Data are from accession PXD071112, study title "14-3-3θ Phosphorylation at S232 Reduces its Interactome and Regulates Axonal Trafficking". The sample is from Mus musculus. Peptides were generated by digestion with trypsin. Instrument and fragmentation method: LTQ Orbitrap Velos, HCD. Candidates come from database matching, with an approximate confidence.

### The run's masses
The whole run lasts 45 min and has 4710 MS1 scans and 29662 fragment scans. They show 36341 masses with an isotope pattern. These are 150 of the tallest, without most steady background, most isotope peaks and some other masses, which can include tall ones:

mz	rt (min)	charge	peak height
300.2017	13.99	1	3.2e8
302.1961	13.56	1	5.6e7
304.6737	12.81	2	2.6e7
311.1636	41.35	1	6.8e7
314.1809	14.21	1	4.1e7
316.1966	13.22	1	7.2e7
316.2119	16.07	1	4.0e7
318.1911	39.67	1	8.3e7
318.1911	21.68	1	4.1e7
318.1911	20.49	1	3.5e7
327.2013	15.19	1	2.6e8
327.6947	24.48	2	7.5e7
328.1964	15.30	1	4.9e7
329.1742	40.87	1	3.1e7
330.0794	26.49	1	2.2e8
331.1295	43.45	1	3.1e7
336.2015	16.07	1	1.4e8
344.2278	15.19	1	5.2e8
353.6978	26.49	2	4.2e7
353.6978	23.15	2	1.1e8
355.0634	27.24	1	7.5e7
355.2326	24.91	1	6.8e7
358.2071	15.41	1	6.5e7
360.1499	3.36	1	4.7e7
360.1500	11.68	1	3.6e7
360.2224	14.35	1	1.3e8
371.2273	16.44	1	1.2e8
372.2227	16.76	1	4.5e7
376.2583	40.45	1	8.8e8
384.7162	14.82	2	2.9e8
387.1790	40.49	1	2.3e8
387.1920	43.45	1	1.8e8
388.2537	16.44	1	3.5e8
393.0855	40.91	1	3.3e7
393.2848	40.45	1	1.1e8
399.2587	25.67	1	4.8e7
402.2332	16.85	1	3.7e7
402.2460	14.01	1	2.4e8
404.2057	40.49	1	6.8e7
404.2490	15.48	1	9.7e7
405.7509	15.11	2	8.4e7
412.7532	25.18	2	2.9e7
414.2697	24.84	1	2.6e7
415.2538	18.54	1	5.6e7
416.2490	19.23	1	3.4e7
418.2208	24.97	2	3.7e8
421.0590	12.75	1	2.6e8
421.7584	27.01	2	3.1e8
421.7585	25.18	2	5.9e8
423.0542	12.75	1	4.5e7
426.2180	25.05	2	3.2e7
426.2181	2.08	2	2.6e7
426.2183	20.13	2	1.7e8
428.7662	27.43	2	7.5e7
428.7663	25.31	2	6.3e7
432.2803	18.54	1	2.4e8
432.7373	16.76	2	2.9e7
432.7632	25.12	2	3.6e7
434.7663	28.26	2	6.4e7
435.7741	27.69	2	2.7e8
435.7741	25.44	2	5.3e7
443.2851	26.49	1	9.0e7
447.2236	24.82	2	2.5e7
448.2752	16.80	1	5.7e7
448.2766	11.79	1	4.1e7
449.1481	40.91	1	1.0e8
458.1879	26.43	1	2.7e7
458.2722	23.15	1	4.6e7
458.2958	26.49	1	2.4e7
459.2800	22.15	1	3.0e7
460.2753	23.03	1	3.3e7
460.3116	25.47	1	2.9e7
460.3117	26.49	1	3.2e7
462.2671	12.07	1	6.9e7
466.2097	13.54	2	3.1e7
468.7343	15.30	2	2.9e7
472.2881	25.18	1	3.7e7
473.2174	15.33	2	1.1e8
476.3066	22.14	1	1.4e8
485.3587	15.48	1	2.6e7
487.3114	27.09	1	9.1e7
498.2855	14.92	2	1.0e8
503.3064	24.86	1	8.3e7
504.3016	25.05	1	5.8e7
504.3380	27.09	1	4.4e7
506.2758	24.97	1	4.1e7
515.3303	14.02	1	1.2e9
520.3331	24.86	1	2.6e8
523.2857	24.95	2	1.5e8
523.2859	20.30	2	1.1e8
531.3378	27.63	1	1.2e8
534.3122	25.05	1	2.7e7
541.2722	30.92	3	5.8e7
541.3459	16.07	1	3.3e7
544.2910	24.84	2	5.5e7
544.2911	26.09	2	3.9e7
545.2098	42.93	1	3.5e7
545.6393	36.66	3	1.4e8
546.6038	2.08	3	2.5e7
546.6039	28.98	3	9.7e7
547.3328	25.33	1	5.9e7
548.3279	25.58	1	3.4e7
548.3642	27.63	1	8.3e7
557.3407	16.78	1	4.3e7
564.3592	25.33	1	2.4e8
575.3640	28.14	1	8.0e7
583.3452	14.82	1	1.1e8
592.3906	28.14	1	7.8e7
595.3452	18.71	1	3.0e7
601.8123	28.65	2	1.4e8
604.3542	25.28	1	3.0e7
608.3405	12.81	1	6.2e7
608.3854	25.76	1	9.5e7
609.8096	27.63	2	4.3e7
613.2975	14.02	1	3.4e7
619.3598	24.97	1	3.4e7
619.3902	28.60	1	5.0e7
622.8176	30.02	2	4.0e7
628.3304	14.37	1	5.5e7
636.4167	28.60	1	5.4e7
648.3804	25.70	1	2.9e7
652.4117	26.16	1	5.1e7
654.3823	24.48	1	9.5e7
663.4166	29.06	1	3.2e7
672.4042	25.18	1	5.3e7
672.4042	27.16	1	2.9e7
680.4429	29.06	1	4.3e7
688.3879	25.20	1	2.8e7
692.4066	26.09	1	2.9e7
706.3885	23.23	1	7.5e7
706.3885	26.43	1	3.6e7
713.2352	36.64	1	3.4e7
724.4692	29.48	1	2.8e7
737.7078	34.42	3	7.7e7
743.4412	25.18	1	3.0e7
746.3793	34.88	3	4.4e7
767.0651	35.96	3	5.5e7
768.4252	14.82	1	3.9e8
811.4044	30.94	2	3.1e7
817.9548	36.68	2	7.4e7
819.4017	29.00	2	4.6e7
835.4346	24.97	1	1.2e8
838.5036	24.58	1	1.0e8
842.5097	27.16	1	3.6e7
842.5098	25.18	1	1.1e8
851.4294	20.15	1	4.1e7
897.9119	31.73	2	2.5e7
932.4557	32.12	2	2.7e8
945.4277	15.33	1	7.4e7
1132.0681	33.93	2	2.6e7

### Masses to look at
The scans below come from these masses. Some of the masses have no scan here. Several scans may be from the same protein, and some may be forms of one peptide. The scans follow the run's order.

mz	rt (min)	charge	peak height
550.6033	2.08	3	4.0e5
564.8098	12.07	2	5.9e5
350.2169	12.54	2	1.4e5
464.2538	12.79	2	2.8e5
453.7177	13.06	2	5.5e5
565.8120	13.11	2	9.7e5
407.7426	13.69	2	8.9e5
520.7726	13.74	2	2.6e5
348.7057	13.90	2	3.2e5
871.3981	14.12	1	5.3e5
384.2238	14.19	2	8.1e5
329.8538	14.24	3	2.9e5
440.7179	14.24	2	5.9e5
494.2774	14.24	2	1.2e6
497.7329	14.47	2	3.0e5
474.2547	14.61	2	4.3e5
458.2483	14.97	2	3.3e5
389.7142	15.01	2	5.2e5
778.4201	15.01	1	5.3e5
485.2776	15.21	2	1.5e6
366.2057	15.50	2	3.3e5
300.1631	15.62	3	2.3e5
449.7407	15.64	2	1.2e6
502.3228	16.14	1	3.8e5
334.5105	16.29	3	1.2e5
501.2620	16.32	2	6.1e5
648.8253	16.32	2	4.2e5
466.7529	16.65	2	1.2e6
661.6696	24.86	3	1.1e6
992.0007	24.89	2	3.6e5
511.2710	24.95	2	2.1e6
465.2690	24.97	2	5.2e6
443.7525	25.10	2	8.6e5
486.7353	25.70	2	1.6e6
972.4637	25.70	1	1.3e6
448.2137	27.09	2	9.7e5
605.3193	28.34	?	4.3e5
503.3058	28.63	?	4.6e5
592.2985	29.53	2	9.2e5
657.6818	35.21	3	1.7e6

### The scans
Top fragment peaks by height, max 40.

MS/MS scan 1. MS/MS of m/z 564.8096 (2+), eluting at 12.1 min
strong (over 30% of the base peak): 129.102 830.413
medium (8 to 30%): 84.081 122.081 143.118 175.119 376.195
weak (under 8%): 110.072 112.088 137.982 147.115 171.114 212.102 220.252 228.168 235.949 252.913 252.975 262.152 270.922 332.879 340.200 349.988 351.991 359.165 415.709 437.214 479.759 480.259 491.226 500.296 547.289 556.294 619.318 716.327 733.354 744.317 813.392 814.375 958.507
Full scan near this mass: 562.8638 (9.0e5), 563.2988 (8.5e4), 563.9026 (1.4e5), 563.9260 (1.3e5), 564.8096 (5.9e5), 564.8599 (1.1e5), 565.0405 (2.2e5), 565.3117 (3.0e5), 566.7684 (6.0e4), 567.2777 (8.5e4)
Proposed sequence: AVKPNKDNSR
Match confidence: 99%
Ion assignments: 84.081 = imm. K-NH3, 112.088 = imm. R-NH3, 143.118 = a2, 171.114 = b2, 175.119 = y1, 262.152 = y2, 340.200 = internal-KPN, 359.165 = y3-NH3, 376.195 = y3, 415.709 = y7^2+, 479.759 = y8^2+, 480.259 = y8^2+ 13C, 491.226 = y4, 556.294 = parent-NH3^2+, 619.318 = y5, 716.327 = y6-NH3, 733.354 = y6, 813.392 = y7-NH3, 830.413 = y7, 958.507 = y8

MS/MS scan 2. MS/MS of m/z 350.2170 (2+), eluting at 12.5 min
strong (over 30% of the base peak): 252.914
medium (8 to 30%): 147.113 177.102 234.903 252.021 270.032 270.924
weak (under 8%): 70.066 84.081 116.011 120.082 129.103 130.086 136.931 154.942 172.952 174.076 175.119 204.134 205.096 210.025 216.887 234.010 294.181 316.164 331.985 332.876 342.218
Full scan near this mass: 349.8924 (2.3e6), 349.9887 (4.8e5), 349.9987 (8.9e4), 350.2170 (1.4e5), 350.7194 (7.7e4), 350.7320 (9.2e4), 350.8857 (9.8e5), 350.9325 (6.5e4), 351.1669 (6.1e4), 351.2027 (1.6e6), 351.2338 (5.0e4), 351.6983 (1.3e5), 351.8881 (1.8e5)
Proposed sequence: KGRGPGK
Match confidence: 90%
Ion assignments: 70.066 = imm. P, 84.081 = imm. K-NH3, 129.103 = y1-H2O, 130.086 = y1-NH3, 147.113 = y1, 204.134 = y2, 342.218 = b3

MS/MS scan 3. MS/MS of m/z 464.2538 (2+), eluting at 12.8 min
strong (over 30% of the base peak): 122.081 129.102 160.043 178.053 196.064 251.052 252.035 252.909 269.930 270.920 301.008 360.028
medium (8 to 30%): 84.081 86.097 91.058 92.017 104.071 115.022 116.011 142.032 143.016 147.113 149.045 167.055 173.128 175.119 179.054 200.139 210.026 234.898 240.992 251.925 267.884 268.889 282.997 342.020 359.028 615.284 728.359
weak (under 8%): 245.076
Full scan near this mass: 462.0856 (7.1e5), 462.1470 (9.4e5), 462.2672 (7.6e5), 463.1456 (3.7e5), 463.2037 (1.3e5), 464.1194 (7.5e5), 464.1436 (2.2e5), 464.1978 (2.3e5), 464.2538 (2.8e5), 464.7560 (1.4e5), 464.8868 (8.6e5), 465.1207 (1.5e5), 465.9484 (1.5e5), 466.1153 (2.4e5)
Proposed sequence: AKLSESHR
Match confidence: 90%
Ion assignments: 84.081 = imm. K-NH3, 86.097 = imm. L/I, 175.119 = y1, 200.139 = b2, 615.284 = y5, 728.359 = y6

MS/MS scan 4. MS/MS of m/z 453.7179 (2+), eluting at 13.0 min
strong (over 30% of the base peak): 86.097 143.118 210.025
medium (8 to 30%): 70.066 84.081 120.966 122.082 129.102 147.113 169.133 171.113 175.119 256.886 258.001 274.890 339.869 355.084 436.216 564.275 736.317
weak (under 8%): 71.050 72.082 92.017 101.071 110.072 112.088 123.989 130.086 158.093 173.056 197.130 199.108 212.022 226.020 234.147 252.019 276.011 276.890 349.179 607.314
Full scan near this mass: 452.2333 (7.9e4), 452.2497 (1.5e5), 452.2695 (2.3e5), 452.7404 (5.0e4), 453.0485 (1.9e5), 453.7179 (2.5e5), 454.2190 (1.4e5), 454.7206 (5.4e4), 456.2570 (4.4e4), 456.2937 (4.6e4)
Proposed sequence: GLGDQSSSR
Match confidence: 99%
Ion assignments: 86.097 = imm. L/I, 101.071 = imm. Q, 112.088 = imm. R-NH3, 143.118 = a2, 158.093 = y1-NH3, 171.113 = b2, 175.119 = y1, 349.179 = y3, 436.216 = y4, 564.275 = y5, 736.317 = y7

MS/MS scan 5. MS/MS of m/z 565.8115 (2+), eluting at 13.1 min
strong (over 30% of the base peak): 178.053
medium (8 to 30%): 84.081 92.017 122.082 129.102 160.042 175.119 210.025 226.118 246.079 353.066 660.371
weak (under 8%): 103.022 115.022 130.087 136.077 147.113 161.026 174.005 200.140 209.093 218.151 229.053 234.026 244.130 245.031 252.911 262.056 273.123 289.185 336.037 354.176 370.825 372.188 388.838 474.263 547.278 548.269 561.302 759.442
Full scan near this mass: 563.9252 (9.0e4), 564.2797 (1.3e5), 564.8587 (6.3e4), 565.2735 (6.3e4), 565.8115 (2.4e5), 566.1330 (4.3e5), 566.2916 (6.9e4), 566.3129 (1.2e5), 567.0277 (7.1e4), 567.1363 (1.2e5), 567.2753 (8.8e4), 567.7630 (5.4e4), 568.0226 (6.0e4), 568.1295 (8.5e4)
Proposed sequence: DKQVVSGQAAK
Match confidence: 99%
Ion assignments: 84.081 = imm. K-NH3, 129.102 = y1-H2O, 130.087 = y1-NH3, 147.113 = y1, 200.140 = y2-H2O, 218.151 = y2, 226.118 = b2-H2O, 244.130 = b2, 273.123 = internal-SGQ, 289.185 = y3, 354.176 = b3-H2O, 372.188 = b3, 474.263 = y5, 561.302 = y6, 660.371 = y7, 759.442 = y8

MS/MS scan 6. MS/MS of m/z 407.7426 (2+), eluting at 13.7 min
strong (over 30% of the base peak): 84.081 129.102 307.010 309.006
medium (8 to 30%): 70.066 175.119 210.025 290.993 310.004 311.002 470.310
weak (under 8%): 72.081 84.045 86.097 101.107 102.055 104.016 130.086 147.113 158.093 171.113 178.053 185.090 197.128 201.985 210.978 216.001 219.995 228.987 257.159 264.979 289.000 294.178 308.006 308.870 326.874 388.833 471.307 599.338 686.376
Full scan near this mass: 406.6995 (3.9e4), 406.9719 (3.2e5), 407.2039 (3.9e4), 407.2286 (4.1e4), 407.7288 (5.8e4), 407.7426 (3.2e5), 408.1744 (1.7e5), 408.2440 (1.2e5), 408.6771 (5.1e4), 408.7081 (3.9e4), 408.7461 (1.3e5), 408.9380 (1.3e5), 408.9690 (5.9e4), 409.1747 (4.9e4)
Proposed sequence: KSEPVVR
Match confidence: 90%
Ion assignments: 70.066 = imm. P, 72.081 = imm. V, 84.045 = imm. E-H2O, 84.081 = imm. K-NH3, 101.107 = a1, 102.055 = imm. E, 158.093 = y1-NH3, 175.119 = y1, 257.159 = y2-NH3, 470.310 = y4, 686.376 = y6

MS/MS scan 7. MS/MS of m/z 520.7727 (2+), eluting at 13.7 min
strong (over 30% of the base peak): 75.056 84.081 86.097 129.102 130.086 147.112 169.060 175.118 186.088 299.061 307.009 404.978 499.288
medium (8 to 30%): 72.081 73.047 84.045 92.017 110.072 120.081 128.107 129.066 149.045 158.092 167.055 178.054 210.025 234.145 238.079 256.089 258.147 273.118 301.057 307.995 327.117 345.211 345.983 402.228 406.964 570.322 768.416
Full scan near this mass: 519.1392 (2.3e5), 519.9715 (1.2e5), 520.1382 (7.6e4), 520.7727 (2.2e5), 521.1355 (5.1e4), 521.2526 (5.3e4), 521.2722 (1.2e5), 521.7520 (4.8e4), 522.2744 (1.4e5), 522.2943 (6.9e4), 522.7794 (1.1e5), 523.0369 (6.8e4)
Proposed sequence: GQSPTAPGPTK
Match confidence: 99%
Ion assignments: 84.081 = imm. K-NH3, 129.102 = y1-H2O, 130.086 = y1-NH3, 147.112 = y1, 158.092 = a2, 169.060 = b2-NH3, 186.088 = b2, 256.089 = b3-NH3, 273.118 = b3, 345.211 = y3, 402.228 = y4, 499.288 = y5, 570.322 = y6, 768.416 = y8

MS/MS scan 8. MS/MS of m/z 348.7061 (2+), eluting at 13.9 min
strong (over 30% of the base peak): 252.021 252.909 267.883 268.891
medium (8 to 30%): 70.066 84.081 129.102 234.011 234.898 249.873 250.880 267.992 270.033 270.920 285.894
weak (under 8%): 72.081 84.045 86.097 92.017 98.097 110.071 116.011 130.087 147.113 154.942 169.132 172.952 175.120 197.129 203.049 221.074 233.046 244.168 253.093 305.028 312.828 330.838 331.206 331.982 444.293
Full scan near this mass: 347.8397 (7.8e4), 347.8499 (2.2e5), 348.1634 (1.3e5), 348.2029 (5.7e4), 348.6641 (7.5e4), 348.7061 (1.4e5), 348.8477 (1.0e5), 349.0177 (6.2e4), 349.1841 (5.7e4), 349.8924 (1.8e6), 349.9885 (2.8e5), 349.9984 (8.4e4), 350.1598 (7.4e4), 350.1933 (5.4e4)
Proposed sequence: [Delta:H(2)C(2)]-VAANAPK
Match confidence: 30%
Ion assignments: 70.066 = imm. P, 72.081 = imm. V, 84.081 = imm. K-NH3, 98.097 = a1, 129.102 = y1-H2O, 130.087 = y1-NH3, 147.113 = y1, 169.132 = a2, 197.129 = b2, 244.168 = y2

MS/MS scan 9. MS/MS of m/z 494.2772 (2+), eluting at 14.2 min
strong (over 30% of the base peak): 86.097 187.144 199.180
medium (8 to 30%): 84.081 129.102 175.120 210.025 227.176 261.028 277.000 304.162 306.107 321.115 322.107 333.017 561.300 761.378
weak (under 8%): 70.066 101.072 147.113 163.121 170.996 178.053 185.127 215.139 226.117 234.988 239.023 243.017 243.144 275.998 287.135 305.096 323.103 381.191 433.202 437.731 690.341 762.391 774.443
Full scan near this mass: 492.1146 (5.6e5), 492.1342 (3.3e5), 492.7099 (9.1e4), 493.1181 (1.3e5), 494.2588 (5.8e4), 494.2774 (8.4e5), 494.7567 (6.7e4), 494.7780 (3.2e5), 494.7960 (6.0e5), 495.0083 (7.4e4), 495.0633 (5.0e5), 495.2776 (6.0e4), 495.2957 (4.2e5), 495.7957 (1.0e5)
Proposed sequence: IIAEKEER
Match confidence: 99%
Ion assignments: 84.081 = imm. K-NH3, 86.097 = imm. L/I, 175.120 = y1, 185.127 = internal-IA, 199.180 = a2, 227.176 = b2, 287.135 = y2-NH3, 304.162 = y2, 381.191 = y6^2+, 433.202 = y3, 437.731 = y7^2+, 561.300 = y4, 690.341 = y5, 761.378 = y6

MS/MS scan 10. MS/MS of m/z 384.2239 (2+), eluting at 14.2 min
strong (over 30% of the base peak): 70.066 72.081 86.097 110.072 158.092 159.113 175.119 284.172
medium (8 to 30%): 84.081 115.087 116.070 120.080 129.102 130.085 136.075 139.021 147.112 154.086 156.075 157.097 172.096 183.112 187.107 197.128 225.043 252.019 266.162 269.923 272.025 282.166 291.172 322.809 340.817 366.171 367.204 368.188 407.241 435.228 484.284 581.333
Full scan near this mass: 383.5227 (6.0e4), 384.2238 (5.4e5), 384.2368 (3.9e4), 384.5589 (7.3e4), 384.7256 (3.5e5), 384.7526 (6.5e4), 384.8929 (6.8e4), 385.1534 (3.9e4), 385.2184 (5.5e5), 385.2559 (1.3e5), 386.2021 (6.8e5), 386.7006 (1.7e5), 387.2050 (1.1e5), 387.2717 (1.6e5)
Proposed sequence: VSPSIHK
Match confidence: 80%
Ion assignments: 70.066 = imm. P, 72.081 = imm. V, 84.081 = imm. K-NH3, 86.097 = imm. L/I, 110.072 = imm. H, 129.102 = y1-H2O, 130.085 = y1-NH3, 147.112 = y1, 159.113 = a2, 187.107 = b2, 266.162 = y2-H2O, 282.166 = y5-H2O^2+, 284.172 = y2, 291.172 = y5^2+, 484.284 = b5, 581.333 = y5

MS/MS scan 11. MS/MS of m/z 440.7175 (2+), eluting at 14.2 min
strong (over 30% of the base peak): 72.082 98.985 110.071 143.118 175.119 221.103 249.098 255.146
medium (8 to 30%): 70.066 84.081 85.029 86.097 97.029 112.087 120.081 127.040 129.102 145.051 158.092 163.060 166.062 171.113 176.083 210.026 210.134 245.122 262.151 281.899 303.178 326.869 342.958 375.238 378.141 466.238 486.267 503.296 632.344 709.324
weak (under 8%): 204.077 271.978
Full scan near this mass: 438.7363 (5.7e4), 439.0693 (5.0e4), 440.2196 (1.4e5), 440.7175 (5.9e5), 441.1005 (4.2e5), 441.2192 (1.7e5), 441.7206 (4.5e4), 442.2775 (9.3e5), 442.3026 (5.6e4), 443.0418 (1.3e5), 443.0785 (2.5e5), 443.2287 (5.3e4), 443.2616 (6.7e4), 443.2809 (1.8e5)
Proposed sequence: [Gln->pyro-Glu]-QHEQLSR
Match confidence: 99%
Ion assignments: 86.097 = imm. L/I, 110.071 = imm. H, 112.087 = imm. R-NH3, 158.092 = y1-NH3, 175.119 = y1, 221.103 = a2, 245.122 = y2-NH3, 249.098 = b2, 262.151 = y2, 375.238 = y3, 378.141 = b3, 486.267 = y4-NH3, 503.296 = y4, 632.344 = y5

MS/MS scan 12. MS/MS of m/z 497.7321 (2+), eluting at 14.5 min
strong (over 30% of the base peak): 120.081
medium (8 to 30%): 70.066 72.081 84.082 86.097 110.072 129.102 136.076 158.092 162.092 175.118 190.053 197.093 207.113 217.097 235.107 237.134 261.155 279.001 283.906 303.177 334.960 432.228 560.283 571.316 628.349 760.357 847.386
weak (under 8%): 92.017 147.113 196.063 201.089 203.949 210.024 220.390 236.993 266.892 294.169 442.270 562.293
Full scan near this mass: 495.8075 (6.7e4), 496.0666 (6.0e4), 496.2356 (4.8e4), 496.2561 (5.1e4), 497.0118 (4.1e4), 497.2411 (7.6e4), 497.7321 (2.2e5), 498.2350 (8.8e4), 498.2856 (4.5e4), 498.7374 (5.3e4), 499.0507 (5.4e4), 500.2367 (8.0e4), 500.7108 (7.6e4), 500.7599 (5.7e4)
Proposed sequence: FSAEQEQR
Match confidence: 99%
Ion assignments: 120.081 = imm. F, 158.092 = y1-NH3, 175.118 = y1, 201.089 = internal-AE, 207.113 = a2, 217.097 = b2-H2O, 235.107 = b2, 303.177 = y2, 560.283 = y4, 760.357 = y6, 847.386 = y7

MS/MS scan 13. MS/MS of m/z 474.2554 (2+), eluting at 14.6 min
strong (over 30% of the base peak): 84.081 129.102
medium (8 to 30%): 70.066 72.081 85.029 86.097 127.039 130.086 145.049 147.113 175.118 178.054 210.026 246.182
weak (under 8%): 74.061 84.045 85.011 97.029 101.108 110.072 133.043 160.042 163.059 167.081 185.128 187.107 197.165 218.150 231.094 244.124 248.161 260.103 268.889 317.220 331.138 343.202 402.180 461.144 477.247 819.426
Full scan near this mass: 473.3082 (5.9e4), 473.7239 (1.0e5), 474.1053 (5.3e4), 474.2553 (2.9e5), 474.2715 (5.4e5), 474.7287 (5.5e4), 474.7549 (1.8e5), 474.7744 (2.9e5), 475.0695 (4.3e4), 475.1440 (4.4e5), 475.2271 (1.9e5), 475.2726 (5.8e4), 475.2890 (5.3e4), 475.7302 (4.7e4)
Proposed sequence: KITEDDVK
Match confidence: 90%
Ion assignments: 72.081 = imm. V, 74.061 = imm. T, 84.045 = imm. E-H2O, 84.081 = imm. K-NH3, 86.097 = imm. L/I, 101.108 = a1, 129.102 = y1-H2O, 130.086 = y1-NH3, 147.113 = y1, 246.182 = y2, 343.202 = y3-H2O, 819.426 = y7

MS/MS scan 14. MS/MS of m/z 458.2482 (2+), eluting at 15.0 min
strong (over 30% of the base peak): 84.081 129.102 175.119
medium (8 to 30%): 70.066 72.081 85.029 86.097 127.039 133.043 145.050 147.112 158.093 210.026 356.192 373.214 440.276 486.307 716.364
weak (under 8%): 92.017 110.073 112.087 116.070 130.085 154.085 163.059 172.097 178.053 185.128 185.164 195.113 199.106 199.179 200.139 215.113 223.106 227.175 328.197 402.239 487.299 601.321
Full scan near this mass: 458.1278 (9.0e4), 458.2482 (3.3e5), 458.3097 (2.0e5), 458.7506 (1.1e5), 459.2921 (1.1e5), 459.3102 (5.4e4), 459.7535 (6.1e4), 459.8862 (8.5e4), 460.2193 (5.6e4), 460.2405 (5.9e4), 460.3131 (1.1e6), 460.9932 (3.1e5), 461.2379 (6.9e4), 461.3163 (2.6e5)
Proposed sequence: AKDDLPTR
Match confidence: 98%
Ion assignments: 70.066 = imm. P, 84.081 = imm. K-NH3, 86.097 = imm. L/I, 112.087 = imm. R-NH3, 158.093 = y1-NH3, 175.119 = y1, 200.139 = b2, 356.192 = y3-NH3, 373.214 = y3, 486.307 = y4, 601.321 = y5, 716.364 = y6

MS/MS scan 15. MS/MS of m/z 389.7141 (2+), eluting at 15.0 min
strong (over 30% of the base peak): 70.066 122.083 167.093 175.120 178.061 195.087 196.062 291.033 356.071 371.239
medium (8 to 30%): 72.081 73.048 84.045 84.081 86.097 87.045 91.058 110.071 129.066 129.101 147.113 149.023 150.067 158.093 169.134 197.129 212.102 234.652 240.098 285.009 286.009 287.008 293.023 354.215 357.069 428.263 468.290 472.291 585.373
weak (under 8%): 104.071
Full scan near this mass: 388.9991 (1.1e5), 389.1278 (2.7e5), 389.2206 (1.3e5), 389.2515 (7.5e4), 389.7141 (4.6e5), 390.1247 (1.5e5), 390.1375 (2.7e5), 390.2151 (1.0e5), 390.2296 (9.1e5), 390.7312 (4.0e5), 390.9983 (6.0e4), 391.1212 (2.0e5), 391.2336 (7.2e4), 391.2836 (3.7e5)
Proposed sequence: [Gln->pyro-Glu]-QQAPPVR
Match confidence: 98%
Ion assignments: 70.066 = imm. P, 72.081 = imm. V, 84.045 = a1, 158.093 = y1-NH3, 175.120 = y1, 212.102 = a2, 234.652 = y4^2+, 240.098 = b2, 354.215 = y3-NH3, 371.239 = y3, 468.290 = y4

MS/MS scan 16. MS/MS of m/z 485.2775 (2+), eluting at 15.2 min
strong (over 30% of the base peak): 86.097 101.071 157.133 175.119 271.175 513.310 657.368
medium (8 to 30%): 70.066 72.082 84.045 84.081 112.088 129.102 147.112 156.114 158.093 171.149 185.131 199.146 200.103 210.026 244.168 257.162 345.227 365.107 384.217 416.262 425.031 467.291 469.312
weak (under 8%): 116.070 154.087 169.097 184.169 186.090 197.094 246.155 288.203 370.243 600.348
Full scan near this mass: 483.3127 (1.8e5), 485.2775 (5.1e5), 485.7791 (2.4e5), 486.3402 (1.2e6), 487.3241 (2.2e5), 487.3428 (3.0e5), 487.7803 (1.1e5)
Proposed sequence: LAQGSPAVAR
Match confidence: 99%
Ion assignments: 70.066 = imm. P, 72.082 = imm. V, 84.045 = imm. Q-NH3, 86.097 = imm. L/I, 101.071 = imm. Q, 112.088 = imm. R-NH3, 157.133 = a2, 158.093 = y1-NH3, 169.097 = internal-PA, 175.119 = y1, 185.131 = b2, 186.090 = internal-QG, 200.103 = internal-AQ, 246.155 = y2, 257.162 = y5^2+, 345.227 = y3, 384.217 = y8-H2O^2+, 416.262 = y4, 513.310 = y5, 600.348 = y6, 657.368 = y7

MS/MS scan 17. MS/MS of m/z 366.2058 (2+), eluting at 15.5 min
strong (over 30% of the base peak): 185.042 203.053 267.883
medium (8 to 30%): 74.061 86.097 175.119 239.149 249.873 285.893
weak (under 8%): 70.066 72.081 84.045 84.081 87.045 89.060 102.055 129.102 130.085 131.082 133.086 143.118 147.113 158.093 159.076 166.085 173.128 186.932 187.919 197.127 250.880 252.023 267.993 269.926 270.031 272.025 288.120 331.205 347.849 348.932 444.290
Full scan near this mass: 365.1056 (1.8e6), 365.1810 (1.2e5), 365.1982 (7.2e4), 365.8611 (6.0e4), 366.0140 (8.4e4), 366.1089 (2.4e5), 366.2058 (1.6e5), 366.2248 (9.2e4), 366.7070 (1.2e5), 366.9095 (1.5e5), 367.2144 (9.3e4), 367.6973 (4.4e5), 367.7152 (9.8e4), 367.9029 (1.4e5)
Proposed sequence: TGEIGVR
Match confidence: 95%
Ion assignments: 72.081 = imm. V, 74.061 = a1, 84.045 = imm. E-H2O, 86.097 = imm. L/I, 102.055 = imm. E, 131.082 = a2, 158.093 = y1-NH3, 159.076 = b2, 175.119 = y1, 288.120 = b3, 331.205 = y3, 444.290 = y4

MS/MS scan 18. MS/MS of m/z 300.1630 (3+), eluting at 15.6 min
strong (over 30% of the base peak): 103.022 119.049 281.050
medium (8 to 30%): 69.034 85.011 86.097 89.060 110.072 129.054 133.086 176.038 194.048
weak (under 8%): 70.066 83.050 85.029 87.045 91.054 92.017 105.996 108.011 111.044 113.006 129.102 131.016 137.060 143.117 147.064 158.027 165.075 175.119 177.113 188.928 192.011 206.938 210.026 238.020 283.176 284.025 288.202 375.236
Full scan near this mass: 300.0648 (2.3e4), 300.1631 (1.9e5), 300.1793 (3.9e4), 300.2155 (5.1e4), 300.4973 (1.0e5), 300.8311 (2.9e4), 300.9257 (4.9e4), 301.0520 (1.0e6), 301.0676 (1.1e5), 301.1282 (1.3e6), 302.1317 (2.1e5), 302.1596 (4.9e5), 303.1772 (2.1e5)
Proposed sequence: GIHSESLR
Match confidence: 90%
Ion assignments: 86.097 = imm. L/I, 110.072 = imm. H, 143.117 = a2, 175.119 = y1, 288.202 = y2, 375.236 = y3

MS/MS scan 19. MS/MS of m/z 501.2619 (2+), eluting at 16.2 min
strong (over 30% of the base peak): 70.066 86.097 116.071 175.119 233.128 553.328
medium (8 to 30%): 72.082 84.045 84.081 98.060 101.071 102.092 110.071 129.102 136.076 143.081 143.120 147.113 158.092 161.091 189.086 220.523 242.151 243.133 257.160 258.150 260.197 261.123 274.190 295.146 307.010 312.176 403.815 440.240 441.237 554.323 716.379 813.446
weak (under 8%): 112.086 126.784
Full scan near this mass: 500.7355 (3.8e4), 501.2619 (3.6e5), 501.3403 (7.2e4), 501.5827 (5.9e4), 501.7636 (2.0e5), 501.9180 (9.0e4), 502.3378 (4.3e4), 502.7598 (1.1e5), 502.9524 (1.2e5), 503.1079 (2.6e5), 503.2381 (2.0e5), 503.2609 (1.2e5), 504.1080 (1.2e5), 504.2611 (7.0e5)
Proposed sequence: STPYLQHR
Match confidence: 99%
Ion assignments: 70.066 = imm. P, 84.045 = imm. Q-NH3, 86.097 = imm. L/I, 101.071 = imm. Q, 110.071 = imm. H, 112.086 = imm. R-NH3, 136.076 = imm. Y, 158.092 = y1-NH3, 161.091 = a2, 175.119 = y1, 189.086 = b2, 233.128 = internal-PY-CO, 242.151 = internal-LQ, 261.123 = internal-PY, 295.146 = y2-NH3, 312.176 = y2, 440.240 = y3, 553.328 = y4, 716.379 = y5, 813.446 = y6

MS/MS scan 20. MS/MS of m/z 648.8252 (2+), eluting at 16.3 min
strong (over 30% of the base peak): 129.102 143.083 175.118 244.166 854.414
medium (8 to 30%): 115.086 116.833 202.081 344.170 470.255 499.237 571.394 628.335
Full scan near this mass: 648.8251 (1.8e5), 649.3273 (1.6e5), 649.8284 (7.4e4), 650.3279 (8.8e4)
Proposed sequence: AASGGVPESAPEPK
Match confidence: 90%
Ion assignments: 115.086 = a2, 129.102 = y1-H2O, 143.083 = b2, 202.081 = internal-SGG, 244.166 = y2, 470.255 = y4, 628.335 = y6, 854.414 = y8

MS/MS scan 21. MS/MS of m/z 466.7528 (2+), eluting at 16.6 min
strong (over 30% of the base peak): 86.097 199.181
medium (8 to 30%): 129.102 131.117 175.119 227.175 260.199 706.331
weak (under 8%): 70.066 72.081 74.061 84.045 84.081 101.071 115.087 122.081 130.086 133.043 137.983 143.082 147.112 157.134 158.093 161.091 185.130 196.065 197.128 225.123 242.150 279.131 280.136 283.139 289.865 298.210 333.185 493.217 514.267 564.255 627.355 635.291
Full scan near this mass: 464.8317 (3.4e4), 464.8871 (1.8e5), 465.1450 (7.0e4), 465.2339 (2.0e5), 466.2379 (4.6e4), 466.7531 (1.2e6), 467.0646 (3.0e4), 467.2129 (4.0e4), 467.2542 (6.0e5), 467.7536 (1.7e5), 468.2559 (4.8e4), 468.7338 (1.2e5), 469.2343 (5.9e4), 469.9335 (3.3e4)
Proposed sequence: ILAAAC[Carbamidomethyl]ASR
Match confidence: 99%
Ion assignments: 86.097 = imm. L/I, 115.087 = internal-AA-CO, 133.043 = imm. C(cam), 143.082 = internal-AA, 157.134 = internal-LA-CO, 158.093 = y1-NH3, 175.119 = y1, 185.130 = internal-LA, 199.181 = a2, 227.175 = b2, 298.210 = b3, 333.185 = y3, 493.217 = y4, 564.255 = y5, 635.291 = y6, 706.331 = y7

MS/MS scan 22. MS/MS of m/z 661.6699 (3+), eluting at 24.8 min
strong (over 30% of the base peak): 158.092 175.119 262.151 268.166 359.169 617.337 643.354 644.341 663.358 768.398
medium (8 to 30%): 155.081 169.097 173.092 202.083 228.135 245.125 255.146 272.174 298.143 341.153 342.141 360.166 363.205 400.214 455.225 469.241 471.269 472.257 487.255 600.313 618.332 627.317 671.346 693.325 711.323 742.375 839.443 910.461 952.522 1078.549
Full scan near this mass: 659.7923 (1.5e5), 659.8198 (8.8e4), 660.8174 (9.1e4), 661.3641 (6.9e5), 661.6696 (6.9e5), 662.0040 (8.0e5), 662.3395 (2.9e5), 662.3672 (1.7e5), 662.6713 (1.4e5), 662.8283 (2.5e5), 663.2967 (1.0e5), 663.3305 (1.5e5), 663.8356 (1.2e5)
Proposed sequence: GPSPSSPTPPPAAAPAEQAPR
Match confidence: 99%
Ion assignments: 155.081 = b2, 158.092 = y1-NH3, 175.119 = y1, 255.146 = y2-NH3, 272.174 = y2, 471.269 = y4, 600.313 = y5, 671.346 = y6, 693.325 = b8-H2O, 711.323 = b8, 768.398 = y7, 839.443 = y8, 910.461 = y9, 1078.549 = y11

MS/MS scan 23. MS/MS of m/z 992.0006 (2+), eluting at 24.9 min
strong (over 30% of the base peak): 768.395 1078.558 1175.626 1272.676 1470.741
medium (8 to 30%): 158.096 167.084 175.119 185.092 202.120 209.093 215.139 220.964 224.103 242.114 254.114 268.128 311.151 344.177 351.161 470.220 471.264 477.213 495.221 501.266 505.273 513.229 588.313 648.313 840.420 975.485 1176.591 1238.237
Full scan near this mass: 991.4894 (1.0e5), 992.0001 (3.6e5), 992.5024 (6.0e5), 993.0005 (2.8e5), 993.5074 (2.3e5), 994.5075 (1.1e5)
Same neutral mass as scan 22, at another charge and at about the same time. Recurring here: scan 22's y1, y4, y7 and y11.
Proposed sequence: GPSPSSPTPPPAAAPAEQAPR
Match confidence: 90%
Ion assignments: 158.096 = y1-NH3, 175.119 = y1, 185.092 = internal-PS, 224.103 = b3-H2O, 242.114 = b3, 471.264 = y4, 495.221 = b6-H2O, 505.273 = internal-PPPAAA, 513.229 = b6, 588.313 = y12^2+, 768.395 = y7, 1078.558 = y11, 1175.626 = y12, 1272.676 = y13, 1470.741 = y15

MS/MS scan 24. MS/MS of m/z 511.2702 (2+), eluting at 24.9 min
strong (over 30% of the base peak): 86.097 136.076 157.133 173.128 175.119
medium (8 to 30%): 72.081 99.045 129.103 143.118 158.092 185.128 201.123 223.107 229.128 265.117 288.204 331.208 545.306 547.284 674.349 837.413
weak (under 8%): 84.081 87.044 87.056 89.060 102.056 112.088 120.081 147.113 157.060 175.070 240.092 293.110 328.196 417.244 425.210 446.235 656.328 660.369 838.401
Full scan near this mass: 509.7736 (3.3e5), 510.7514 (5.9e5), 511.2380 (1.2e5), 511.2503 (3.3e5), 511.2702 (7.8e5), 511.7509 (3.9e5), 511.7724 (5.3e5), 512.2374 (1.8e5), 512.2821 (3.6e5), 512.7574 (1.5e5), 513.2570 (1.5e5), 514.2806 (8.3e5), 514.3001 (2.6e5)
Proposed sequence: ALYEQEIR
Match confidence: 99%
Ion assignments: 86.097 = imm. L/I, 102.056 = imm. E, 112.088 = imm. R-NH3, 136.076 = imm. Y, 157.133 = a2, 158.092 = y1-NH3, 175.119 = y1, 185.128 = b2, 288.204 = y2, 417.244 = y3, 545.306 = y4, 674.349 = y5, 837.413 = y6

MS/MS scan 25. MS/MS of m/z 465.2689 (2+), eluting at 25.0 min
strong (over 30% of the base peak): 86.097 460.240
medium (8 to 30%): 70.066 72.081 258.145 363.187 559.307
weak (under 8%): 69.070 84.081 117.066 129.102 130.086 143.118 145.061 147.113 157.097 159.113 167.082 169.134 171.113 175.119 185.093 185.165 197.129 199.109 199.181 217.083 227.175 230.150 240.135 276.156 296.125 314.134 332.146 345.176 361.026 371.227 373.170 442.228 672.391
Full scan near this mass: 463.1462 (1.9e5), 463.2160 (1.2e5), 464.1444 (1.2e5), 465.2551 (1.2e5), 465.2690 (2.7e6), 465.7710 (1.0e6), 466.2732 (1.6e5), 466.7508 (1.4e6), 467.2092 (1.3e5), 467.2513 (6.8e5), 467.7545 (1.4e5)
Proposed sequence: SGILVPSEK
Match confidence: 99%
Ion assignments: 70.066 = imm. P, 72.081 = imm. V, 84.081 = imm. K-NH3, 86.097 = imm. L/I, 117.066 = a2, 129.102 = y1-H2O, 130.086 = y1-NH3, 143.118 = internal-GI-CO, 145.061 = b2, 147.113 = y1, 157.097 = internal-PS-CO, 167.082 = internal-PS-H2O, 169.134 = internal-VP-CO, 171.113 = internal-GI, 185.093 = internal-PS, 197.129 = internal-VP, 199.181 = internal-IL-CO, 217.083 = internal-SE, 227.175 = internal-IL, 230.150 = a3, 240.135 = b3-H2O, 258.145 = b3, 276.156 = y2, 296.125 = internal-PSE-H2O, 314.134 = internal-PSE, 345.176 = y3-H2O, 363.187 = y3, 371.227 = b4, 442.228 = y4-H2O, 460.240 = y4, 559.307 = y5, 672.391 = y6

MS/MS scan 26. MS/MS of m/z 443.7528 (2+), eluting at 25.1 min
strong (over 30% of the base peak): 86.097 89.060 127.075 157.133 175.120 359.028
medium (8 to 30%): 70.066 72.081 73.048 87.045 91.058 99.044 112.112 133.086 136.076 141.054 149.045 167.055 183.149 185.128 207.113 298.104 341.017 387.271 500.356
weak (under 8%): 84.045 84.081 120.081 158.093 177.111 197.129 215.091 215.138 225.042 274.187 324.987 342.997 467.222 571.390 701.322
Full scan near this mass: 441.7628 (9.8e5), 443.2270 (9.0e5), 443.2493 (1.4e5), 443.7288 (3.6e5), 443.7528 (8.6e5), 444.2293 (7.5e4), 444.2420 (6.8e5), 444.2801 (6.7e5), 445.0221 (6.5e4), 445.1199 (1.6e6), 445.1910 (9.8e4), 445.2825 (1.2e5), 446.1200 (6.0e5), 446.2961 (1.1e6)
Proposed sequence: EDAAILVR
Match confidence: 99%
Ion assignments: 72.081 = imm. V, 84.045 = imm. E-H2O, 86.097 = imm. L/I, 158.093 = y1-NH3, 175.120 = y1, 274.187 = y2, 298.104 = b3-H2O, 387.271 = y3, 500.356 = y4, 571.390 = y5

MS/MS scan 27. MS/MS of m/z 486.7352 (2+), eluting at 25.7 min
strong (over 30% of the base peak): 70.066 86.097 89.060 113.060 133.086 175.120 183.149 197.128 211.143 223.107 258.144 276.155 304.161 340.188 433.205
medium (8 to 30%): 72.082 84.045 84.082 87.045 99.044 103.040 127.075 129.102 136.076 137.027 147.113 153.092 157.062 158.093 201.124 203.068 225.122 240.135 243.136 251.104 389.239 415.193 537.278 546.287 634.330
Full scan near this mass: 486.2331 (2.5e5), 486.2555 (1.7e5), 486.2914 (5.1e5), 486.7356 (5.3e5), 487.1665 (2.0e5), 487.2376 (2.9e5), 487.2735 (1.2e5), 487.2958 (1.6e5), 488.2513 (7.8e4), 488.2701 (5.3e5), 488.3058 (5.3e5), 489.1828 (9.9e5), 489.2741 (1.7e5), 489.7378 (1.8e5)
Proposed sequence: [Gln->pyro-Glu]-QLSDIEER
Match confidence: 99%
Ion assignments: 84.045 = a1, 86.097 = imm. L/I, 158.093 = y1-NH3, 175.120 = y1, 197.128 = a2, 225.122 = b2, 304.161 = y2, 415.193 = y3-H2O, 433.205 = y3, 546.287 = y4

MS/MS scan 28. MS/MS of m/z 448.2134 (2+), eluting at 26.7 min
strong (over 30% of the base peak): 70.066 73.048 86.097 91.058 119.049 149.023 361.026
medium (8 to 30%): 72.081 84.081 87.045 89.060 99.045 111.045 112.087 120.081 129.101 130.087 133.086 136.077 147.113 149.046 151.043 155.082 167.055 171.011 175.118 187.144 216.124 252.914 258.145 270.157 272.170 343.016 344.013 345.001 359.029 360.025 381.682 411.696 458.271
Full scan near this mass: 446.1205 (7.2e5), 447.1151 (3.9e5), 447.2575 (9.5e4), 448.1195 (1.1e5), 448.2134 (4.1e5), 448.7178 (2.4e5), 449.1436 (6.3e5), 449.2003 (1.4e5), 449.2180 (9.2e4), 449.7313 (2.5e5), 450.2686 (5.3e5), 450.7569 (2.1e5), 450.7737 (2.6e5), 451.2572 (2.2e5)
Proposed sequence: KEEQM[Oxidation]SK
Match confidence: 90%
Ion assignments: 84.081 = imm. K-NH3, 129.101 = y1-H2O, 130.087 = y1-NH3, 147.113 = y1, 258.145 = b2

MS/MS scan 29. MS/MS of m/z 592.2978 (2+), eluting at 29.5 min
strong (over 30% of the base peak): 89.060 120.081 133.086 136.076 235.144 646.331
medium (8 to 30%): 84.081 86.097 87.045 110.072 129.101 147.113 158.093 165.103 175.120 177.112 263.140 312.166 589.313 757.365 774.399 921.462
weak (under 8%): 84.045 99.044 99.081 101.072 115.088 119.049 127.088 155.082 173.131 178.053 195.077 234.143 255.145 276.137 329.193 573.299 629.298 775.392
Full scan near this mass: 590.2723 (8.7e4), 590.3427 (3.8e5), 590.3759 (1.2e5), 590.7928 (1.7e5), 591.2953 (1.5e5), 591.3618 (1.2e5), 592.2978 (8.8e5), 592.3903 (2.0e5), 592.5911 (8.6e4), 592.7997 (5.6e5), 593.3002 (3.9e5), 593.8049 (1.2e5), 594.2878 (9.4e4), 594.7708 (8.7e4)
Proposed sequence: YVFQGPYGPR
Match confidence: 99%
Ion assignments: 84.045 = imm. Q-NH3, 101.072 = imm. Q, 120.081 = imm. F, 127.088 = internal-GP-CO, 136.076 = imm. Y, 155.082 = internal-GP, 158.093 = y1-NH3, 175.120 = y1, 235.144 = a2, 255.145 = y2-NH3, 263.140 = b2, 276.137 = internal-FQ, 312.166 = y3-NH3, 329.193 = y3, 589.313 = y5, 646.331 = y6, 757.365 = y7-NH3, 774.399 = y7, 921.462 = y8

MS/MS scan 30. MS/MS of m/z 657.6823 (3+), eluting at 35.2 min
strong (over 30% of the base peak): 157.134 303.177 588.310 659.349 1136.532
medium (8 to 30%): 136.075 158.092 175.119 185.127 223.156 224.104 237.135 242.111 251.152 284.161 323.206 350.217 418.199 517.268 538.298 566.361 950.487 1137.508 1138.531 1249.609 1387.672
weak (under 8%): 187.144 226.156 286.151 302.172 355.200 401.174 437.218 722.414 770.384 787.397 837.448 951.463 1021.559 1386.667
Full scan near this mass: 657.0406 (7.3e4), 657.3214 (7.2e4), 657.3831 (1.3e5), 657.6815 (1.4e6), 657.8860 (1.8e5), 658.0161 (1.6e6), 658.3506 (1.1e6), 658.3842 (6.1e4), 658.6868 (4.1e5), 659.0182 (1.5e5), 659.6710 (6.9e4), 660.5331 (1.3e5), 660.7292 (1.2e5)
Proposed sequence: LASTLVHLGEYQAAVDGAR
Match confidence: 99%
Ion assignments: 136.075 = imm. Y, 157.134 = a2, 158.092 = y1-NH3, 175.119 = y1, 185.127 = b2, 237.135 = internal-VH, 286.151 = y3-NH3, 303.177 = y3, 350.217 = internal-LVH, 355.200 = b4-H2O, 401.174 = y4-NH3, 418.199 = y4, 517.268 = y5, 588.310 = y6, 659.349 = y7, 722.414 = b7, 770.384 = y8-NH3, 787.397 = y8, 950.487 = y9, 1021.559 = b10, 1136.532 = y11, 1249.609 = y12, 1386.667 = y13, 1387.672 = y13 13C

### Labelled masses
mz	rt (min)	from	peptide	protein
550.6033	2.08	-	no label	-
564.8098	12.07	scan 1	AVKPNKDNSR	Syngap1
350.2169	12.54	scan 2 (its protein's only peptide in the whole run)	KGRGPGK	Map4 (rests on one peptide)
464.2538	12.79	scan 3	AKLSESHR	Sptan1
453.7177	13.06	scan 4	GLGDQSSSR	Sorbs2
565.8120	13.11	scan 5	DKQVVSGQAAK	Map6
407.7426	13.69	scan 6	KSEPVVR	Ahi1
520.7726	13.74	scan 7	GQSPTAPGPTK	Map6
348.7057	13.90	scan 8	[Delta:H(2)C(2)]-VAANAPK (only a guess)	Cltc, if the peptide is right
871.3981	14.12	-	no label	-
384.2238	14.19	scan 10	VSPSIHK (uncertain)	Hdac4, if the peptide is right
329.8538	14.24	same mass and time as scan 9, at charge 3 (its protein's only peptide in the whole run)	IIAEKEER	Gabbr1 (rests on one peptide)
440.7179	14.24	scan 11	[Gln->pyro-Glu]-QHEQLSR	Hdac4
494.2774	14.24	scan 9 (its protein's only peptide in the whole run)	IIAEKEER	Gabbr1 (rests on one peptide)
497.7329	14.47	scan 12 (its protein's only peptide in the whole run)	FSAEQEQR	Otud7a (rests on one peptide)
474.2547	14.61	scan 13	KITEDDVK	Hap1
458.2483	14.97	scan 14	AKDDLPTR	Sh3pxd2a
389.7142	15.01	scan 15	[Gln->pyro-Glu]-QQAPPVR	Dpysl2
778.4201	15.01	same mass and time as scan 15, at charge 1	[Gln->pyro-Glu]-QQAPPVR	Dpysl2
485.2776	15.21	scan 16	LAQGSPAVAR	Sh3pxd2a
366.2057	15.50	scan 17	TGEIGVR	Tiam1
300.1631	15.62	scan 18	GIHSESLR	Hap1
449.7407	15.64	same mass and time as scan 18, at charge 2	GIHSESLR	Hap1
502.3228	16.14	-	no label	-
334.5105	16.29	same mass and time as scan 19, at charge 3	STPYLQHR	Nckipsd
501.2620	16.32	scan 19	STPYLQHR	Nckipsd
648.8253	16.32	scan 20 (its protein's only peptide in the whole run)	AASGGVPESAPEPK	Hcn3 (rests on one peptide)
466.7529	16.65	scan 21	ILAAAC[Carbamidomethyl]ASR	Ahi1
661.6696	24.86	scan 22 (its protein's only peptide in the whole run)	GPSPSSPTPPPAAAPAEQAPR	Glcci1 (rests on one peptide)
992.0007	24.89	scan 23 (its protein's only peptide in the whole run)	GPSPSSPTPPPAAAPAEQAPR	Glcci1 (rests on one peptide)
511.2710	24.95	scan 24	ALYEQEIR	Nefl
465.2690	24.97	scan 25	SGILVPSEK	Map2
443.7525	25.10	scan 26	EDAAILVR	Ahi1
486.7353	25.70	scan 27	[Gln->pyro-Glu]-QLSDIEER	Nefm
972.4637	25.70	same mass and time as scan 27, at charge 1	[Gln->pyro-Glu]-QLSDIEER	Nefm
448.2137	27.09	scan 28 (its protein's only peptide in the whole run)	KEEQM[Oxidation]SK	Them4 (rests on one peptide)
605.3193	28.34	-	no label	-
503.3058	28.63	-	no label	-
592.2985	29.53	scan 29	YVFQGPYGPR	Hap1
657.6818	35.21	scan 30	LASTLVHLGEYQAAVDGAR	Cltc

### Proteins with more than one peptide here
- Scans 5 and 7: 2 peptides of Microtubule-associated protein 6 (Map6, Q7TSJ2). These scans cover residues 528-538 and 630-640 of its 906 residues.
- Scans 6, 21 and 26: 3 peptides of Jouberin (Ahi1, Q8K3E5). These scans cover residues 473-481, 581-588 and 1035-1041 of its 1047 residues.
- Scans 13, 18 and 29: 3 peptides of Huntingtin-associated protein 1 (Hap1, O35668). These scans cover residues 80-89, 140-147 and 370-377 of its 628 residues.
- Scans 14 and 16: 2 peptides of SH3 and PX domain-containing protein 2A (Sh3pxd2a, O89032). These scans cover residues 323-330 and 401-410 of its 1124 residues.